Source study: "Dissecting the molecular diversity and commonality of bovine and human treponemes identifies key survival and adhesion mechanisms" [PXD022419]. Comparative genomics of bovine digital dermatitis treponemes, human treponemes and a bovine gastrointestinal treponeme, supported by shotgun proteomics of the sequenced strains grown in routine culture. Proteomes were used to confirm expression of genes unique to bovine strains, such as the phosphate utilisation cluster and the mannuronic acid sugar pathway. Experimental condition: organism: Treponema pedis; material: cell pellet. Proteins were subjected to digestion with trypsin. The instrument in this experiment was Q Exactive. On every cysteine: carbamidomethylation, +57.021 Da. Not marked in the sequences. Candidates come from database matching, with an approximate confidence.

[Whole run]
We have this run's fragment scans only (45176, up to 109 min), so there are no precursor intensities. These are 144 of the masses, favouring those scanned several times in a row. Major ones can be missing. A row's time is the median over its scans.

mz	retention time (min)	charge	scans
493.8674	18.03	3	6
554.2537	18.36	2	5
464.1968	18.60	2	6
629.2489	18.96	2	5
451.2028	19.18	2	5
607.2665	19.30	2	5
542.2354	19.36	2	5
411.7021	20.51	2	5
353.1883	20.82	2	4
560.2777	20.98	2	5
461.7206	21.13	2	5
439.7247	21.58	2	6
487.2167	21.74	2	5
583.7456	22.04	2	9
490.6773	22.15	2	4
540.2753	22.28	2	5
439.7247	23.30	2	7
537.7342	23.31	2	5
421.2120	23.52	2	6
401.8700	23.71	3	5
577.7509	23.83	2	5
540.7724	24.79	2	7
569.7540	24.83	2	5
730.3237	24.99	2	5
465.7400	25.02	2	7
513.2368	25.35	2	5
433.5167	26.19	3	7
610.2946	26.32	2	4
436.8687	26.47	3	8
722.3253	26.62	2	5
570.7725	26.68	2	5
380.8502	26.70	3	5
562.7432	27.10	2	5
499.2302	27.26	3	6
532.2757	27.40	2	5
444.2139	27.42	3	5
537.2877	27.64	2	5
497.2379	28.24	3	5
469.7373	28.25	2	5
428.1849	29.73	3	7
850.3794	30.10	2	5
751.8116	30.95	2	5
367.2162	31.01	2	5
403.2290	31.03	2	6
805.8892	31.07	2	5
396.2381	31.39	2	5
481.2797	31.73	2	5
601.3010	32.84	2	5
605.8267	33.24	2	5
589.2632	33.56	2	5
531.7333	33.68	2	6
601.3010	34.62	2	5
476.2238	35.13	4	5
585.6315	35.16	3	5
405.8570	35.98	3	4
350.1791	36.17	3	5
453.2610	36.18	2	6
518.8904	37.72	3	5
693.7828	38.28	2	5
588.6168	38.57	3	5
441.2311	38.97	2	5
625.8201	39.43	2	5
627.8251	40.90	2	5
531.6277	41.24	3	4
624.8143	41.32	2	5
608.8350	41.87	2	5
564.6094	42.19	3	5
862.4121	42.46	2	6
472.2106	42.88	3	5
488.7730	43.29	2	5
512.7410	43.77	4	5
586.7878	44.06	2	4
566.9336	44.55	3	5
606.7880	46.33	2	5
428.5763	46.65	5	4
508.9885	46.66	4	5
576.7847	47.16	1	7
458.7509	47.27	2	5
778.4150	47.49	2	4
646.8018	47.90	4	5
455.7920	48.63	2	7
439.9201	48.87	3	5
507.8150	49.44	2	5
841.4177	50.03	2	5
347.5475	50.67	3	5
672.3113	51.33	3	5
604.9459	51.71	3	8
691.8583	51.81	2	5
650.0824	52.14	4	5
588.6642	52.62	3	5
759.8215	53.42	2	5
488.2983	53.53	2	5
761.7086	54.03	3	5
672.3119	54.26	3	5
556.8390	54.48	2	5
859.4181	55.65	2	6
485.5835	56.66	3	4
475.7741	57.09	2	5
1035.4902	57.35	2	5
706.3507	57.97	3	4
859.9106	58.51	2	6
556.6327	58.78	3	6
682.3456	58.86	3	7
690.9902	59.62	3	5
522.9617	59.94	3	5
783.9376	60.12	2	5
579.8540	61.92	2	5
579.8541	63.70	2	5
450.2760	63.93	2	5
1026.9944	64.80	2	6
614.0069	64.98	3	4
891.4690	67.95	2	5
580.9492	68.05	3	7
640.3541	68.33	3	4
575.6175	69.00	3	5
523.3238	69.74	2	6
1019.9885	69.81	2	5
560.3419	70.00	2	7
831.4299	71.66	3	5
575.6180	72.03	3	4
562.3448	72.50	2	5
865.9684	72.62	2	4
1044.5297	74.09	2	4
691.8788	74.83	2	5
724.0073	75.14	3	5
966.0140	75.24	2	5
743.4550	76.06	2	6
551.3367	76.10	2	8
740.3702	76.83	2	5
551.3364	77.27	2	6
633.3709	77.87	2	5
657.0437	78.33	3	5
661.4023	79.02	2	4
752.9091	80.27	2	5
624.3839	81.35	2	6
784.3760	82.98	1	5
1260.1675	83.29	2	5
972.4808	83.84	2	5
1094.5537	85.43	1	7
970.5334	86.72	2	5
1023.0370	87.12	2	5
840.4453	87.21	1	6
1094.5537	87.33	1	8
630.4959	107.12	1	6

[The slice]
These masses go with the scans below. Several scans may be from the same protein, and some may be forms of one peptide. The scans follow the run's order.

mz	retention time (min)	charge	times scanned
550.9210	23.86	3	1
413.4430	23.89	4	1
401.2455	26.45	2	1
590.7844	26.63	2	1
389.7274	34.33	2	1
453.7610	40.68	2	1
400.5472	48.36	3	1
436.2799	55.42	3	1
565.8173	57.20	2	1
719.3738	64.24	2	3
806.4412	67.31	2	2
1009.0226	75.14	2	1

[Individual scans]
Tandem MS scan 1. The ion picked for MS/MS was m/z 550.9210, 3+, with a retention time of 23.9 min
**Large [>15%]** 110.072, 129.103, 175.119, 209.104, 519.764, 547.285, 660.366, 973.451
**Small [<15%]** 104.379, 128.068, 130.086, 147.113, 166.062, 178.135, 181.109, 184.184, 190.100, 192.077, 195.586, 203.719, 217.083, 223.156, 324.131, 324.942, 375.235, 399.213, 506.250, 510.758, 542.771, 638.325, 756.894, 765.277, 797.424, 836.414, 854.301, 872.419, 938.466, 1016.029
Candidates, best first:
  AHDEENSAHIGDTVR (confident, 99%)
From: Small ribosomal subunit protein uS17 (rpsQ, S5ZR15, Treponema pedis)
Fragment ions: 110.072 = H immonium, 547.285 = y5+, 209.104 = b2+, 660.366 = y6+, 175.119 = y1+, 375.235 = y3+, 181.109 = a2+, 765.277 = b7-H2O+, 797.424 = y7+, 399.213 = y7++, 938.466 = y9-NH3+, 324.131 = b3+, 217.083 = int(DT)

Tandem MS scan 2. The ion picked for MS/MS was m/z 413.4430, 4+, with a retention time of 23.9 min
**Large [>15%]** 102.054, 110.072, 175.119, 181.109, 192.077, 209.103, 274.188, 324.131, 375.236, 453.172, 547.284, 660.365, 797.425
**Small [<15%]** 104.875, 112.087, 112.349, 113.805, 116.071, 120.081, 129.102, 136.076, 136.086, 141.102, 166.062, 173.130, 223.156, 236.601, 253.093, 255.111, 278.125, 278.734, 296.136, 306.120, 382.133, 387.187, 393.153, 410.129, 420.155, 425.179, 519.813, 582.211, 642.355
Same neutral mass as scan 1, at another charge and at about the same time. Recurring here: that scan's b2+, b3+, y1+, y3+, y5+, y6+ and y7+.
Candidates, best first:
  AHDEENSAHIGDTVR (confident, 99%)
From: Small ribosomal subunit protein uS17 (rpsQ, S5ZR15, Treponema pedis)
Fragment ions: 110.072 = H immonium, 209.103 = b2+, 547.284 = y5+, 660.365 = y6+, 175.119 = y1+, 375.236 = y3+, 797.425 = y7+, 324.131 = b3+, 102.054 = E immonium, 274.188 = y2+, 181.109 = a2+, 453.172 = b4+, 306.120 = b3-H2O+, 296.136 = a3+, 253.093 = int(HD), 642.355 = y6-H2O+, 425.179 = a4+, 582.211 = b5+, 382.133 = int(HDE), 387.187 = int(IGDT), 112.087 = R-NH3 immonium

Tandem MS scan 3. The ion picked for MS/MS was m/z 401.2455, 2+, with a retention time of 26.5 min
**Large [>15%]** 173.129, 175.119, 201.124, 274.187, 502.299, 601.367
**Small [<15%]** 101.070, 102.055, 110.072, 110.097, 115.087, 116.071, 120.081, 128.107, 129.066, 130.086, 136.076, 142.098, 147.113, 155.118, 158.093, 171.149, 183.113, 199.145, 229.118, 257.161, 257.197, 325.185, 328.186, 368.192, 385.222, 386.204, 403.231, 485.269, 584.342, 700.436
Candidates, best first:
  TVVVEVR (confident, 99%)
From: Small ribosomal subunit protein uS17 (rpsQ, S5ZR15, Treponema pedis)
Fragment ions: 173.129 = a2+, 601.367 = y5+, 274.187 = y2+, 502.299 = y4+, 201.124 = b2+, 175.119 = y1+, 171.149 = int(VV-CO), 403.231 = y3+, 328.186 = int(VVE), 199.145 = int(VV), 158.093 = y1-NH3+, 257.161 = y2-NH3+, 229.118 = int(VE), 700.436 = y6+, 386.204 = y3-NH3+, 183.113 = b2-H2O+, 102.055 = E immonium, 385.222 = y3-H2O+, 485.269 = y4-NH3+, 584.342 = y5-NH3+

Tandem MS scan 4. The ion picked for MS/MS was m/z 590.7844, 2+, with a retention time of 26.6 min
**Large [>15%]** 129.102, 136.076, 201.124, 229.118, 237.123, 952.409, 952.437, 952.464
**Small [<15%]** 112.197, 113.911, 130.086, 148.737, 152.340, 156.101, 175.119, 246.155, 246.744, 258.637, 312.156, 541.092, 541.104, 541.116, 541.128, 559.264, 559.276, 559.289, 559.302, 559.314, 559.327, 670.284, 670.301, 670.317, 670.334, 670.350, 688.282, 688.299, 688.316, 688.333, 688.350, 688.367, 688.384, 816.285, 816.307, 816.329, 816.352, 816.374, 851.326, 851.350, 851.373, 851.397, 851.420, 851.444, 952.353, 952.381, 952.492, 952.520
Candidates, best first:
  DITYENAQAR (confident, 99%)
From: Glutamine-dependent NAD(+) synthetase (nadE, S5ZRJ7, Treponema pedis)
Fragment ions: 201.124 = a2+, 229.118 = b2+, 136.076 = Y immonium, 952.437 = y8+, 851.397 = y7+, 688.333 = y6+, 175.119 = y1+, 246.155 = y2+, 312.156 = b3-H2O+, 559.289 = y5+, 670.334 = y6-H2O+

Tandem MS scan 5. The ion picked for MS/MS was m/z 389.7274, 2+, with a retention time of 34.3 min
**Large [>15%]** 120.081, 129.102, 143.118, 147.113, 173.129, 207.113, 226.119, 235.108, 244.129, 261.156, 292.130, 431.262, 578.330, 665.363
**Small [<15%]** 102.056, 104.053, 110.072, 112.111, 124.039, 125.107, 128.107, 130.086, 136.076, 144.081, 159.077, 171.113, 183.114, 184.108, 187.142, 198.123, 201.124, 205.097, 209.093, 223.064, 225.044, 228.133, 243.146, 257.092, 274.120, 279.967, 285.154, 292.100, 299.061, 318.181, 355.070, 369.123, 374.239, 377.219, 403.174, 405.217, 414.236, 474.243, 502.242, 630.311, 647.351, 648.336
Candidates, best first:
  ISFGINK (confident, 99%)
From: DUF4418 domain-containing protein (TPE_0934, S5ZTF9, Treponema pedis)
Fragment ions: 261.156 = y2+, 120.081 = F immonium, 129.102 = y1-H2O+, 665.363 = y6+, 292.130 = int(SFG), 173.129 = a2+, 431.262 = y4+, 207.113 = int(SF-CO), 578.330 = y5+, 244.129 = y2-NH3+, 235.108 = int(SF), 147.113 = y1+, 143.118 = int(GI-CO), 377.219 = a4+, 201.124 = b2+, 130.086 = y1-NH3+, 374.239 = y3+, 243.146 = y2-H2O+, 205.097 = int(FG), 171.113 = int(GI), 648.336 = y6-NH3+, 405.217 = b4+, 228.133 = int(IN), 285.154 = int(GIN), 318.181 = int(FGI), 647.351 = y6-H2O+, 414.236 = y4-NH3+, 274.120 = int(SFG-H2O), 183.114 = b2-H2O+

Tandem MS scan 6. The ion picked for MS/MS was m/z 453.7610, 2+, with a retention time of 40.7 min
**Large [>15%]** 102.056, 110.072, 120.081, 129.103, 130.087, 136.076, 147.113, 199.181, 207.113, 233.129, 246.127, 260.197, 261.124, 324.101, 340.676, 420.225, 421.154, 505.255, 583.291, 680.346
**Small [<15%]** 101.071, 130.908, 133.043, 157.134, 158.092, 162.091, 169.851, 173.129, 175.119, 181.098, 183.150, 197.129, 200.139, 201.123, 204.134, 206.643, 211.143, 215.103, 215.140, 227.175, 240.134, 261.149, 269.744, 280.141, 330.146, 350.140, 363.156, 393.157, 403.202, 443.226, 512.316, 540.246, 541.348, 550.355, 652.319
Candidates, best first:
  LLPYCLK (probable, 90%)
From: Ribulose-phosphate 3-epimerase (rpe, S5ZZF0, Treponema pedis)
Fragment ions: 199.181 = a2+, 421.154 = int(PYC), 129.103 = y1-H2O+, 680.346 = y5+, 583.291 = y4+, 340.676 = y5++, 420.225 = y3+, 260.197 = y2+, 147.113 = y1+, 130.087 = y1-NH3+, 136.076 = Y immonium, 227.175 = b2+, 133.043 = C(cam) immonium, 403.202 = y3-NH3+

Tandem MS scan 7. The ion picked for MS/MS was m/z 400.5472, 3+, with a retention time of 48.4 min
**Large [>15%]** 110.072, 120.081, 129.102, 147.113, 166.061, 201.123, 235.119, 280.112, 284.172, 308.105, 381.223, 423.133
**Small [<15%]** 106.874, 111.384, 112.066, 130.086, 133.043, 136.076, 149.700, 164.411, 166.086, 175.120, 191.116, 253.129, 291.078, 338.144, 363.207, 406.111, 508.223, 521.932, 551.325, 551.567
Candidates, best first:
  CFDILGIPHK (confident, 99%)
From: Glutamine-dependent NAD(+) synthetase (nadE, S5ZRJ7, Treponema pedis)
Fragment ions: 423.133 = b3+, 235.119 = int(PH), 381.223 = y3+, 120.081 = F immonium, 110.072 = H immonium, 284.172 = y2+, 280.112 = a2+, 147.113 = y1+, 308.105 = b2+, 129.102 = y1-H2O+, 130.086 = y1-NH3+, 551.325 = y5+, 133.043 = a1+, 191.116 = y3++

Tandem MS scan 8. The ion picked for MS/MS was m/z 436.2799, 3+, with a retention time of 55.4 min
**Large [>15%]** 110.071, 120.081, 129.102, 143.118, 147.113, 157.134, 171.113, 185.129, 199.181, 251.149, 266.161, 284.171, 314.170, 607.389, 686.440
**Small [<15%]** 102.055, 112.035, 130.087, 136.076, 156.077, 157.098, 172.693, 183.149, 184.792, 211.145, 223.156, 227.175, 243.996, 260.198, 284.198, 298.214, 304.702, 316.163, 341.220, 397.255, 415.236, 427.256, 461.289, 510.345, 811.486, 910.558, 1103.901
Candidates, best first:
  IIAVVGFPILHK (confident, 99%)
From: Glutamine-dependent NAD(+) synthetase (nadE, S5ZRJ7, Treponema pedis)
Fragment ions: 120.081 = F immonium, 157.134 = int(IA-CO), 199.181 = a2+, 143.118 = int(AV-CO), 607.389 = y5+, 185.129 = int(IA), 110.071 = H immonium, 284.171 = y2+, 129.102 = y1-H2O+, 171.113 = int(AV), 147.113 = y1+, 266.161 = y2-H2O+, 251.149 = int(LH), 227.175 = b2+, 397.255 = y3+, 130.087 = y1-NH3+, 811.486 = y7+, 183.149 = int(PI-CO), 211.145 = int(PI), 223.156 = int(LH-CO), 910.558 = b9+, 461.289 = int(PILH), 415.236 = int(GFPI), 298.214 = b3+, 284.198 = int(IAV), 510.345 = y4+, 157.098 = int(VG)

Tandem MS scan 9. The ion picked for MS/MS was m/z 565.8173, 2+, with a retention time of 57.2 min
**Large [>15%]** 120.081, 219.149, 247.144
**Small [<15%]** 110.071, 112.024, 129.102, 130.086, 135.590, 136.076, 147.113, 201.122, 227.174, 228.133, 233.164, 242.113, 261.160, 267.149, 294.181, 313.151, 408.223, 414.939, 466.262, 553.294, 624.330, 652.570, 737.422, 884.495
Candidates, best first:
  VFFLASTAFK (confident, 99%)
From: Glutamine-dependent NAD(+) synthetase (nadE, S5ZRJ7, Treponema pedis)
Fragment ions: 120.081 = F immonium, 219.149 = a2+, 247.144 = b2+, 624.330 = y6+, 147.113 = y1+, 294.181 = y2+, 129.102 = y1-H2O+, 130.086 = y1-NH3+, 737.422 = y7+, 261.160 = int(FL), 553.294 = y5+, 884.495 = y8+, 233.164 = int(FL-CO), 466.262 = y4+

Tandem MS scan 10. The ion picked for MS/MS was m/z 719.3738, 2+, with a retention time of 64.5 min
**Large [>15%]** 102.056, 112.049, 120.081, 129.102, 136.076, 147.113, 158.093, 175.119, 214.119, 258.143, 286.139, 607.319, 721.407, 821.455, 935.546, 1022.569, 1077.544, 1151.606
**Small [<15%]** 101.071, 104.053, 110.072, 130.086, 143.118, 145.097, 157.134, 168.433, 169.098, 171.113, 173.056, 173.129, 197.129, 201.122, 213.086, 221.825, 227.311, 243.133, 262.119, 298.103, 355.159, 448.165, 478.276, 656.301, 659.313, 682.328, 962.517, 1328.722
Candidates, best first:
  VNFDIEELGFVR (probable, 90%)
From: Glutamine-dependent NAD(+) synthetase (nadE, S5ZRJ7, Treponema pedis)
Fragment ions: 120.081 = F immonium, 175.119 = y1+, 102.056 = E immonium, 214.119 = b2+, 158.093 = y1-NH3+, 1077.544 = y9+, 962.517 = y8+, 478.276 = y4+

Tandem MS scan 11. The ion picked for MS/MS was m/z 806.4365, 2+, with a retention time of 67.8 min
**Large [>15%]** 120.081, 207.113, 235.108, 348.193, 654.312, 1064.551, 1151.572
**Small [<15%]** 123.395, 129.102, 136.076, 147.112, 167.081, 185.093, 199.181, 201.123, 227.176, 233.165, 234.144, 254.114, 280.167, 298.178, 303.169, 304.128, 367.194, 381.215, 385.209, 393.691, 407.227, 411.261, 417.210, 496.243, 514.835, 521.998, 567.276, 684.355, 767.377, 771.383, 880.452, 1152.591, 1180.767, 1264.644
Candidates, best first:
  SFILSPSLLSADFSK (confident, 99%)
From: Ribulose-phosphate 3-epimerase (rpe, S5ZZF0, Treponema pedis)
Fragment ions: 235.108 = b2+, 207.113 = a2+, 348.193 = b3+, 1064.551 = y10+, 120.081 = F immonium, 654.312 = y6+, 1151.572 = y11+, 227.176 = int(IL), 280.167 = int(LSP-H2O), 129.102 = y1-H2O+, 201.123 = int(LS), 298.178 = int(LSP), 234.144 = y2+, 185.093 = int(SP), 199.181 = int(IL-CO), 381.215 = y3+, 385.209 = int(LSPS), 411.261 = int(ILSP), 496.243 = y4+, 567.276 = y5+, 147.112 = y1+, 167.081 = int(SP-H2O)

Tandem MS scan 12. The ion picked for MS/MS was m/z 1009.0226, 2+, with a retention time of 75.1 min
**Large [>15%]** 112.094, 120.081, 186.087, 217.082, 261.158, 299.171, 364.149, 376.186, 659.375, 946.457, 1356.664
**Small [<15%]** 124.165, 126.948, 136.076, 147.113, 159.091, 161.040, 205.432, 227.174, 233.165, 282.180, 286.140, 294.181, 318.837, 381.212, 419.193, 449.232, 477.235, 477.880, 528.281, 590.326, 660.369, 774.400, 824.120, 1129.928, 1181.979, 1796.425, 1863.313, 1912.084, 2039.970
Candidates, best first:
  TDFILAPLAEPSYAFSFK (confident, 99%)
From: Glutamine-dependent NAD(+) synthetase (nadE, S5ZRJ7, Treponema pedis)
Fragment ions: 120.081 = F immonium, 1356.664 = y12+, 364.149 = b3+, 261.158 = int(FI), 946.457 = y8+, 217.082 = b2+, 376.186 = int(DFI), 528.281 = y4+, 233.165 = int(FI-CO), 136.076 = Y immonium, 294.181 = y2+, 419.193 = int(PSYA), 282.180 = int(LAP), 381.212 = y3+, 590.326 = b5+, 147.113 = y1+, 227.174 = int(IL), 477.235 = b4+

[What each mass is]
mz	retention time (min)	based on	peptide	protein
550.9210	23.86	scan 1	AHDEENSAHIGDTVR	rpsQ
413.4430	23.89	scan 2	AHDEENSAHIGDTVR	rpsQ
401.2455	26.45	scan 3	TVVVEVR	rpsQ
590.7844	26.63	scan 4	DITYENAQAR	nadE
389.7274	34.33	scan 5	ISFGINK	DUF4418 domain-containing protein (S5ZTF9)
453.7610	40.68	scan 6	LLPYCLK	rpe
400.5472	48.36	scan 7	CFDILGIPHK	nadE
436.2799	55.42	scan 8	IIAVVGFPILHK	nadE
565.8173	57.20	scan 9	VFFLASTAFK	nadE
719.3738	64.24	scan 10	VNFDIEELGFVR	nadE
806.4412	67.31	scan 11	SFILSPSLLSADFSK	rpe
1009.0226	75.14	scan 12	TDFILAPLAEPSYAFSFK	nadE

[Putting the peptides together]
- Scans 1, 2 and 3: 2 peptides of Small ribosomal subunit protein uS17 (rpsQ, S5ZR15, Treponema pedis). These scans cover residues 27-33 and 53-67 of its 90 residues.
- Scans 4, 7, 8, 9, 10 and 12: 6 peptides of Glutamine-dependent NAD(+) synthetase (nadE, S5ZRJ7, Treponema pedis). These scans cover residues 5-16, 92-103, 189-206, 393-402, 457-466 and 596-605 of its 673 residues.
- Scans 6 and 11: 2 peptides of Ribulose-phosphate 3-epimerase (rpe, S5ZZF0, Treponema pedis). These scans cover residues 4-18 and 150-156 of its 209 residues.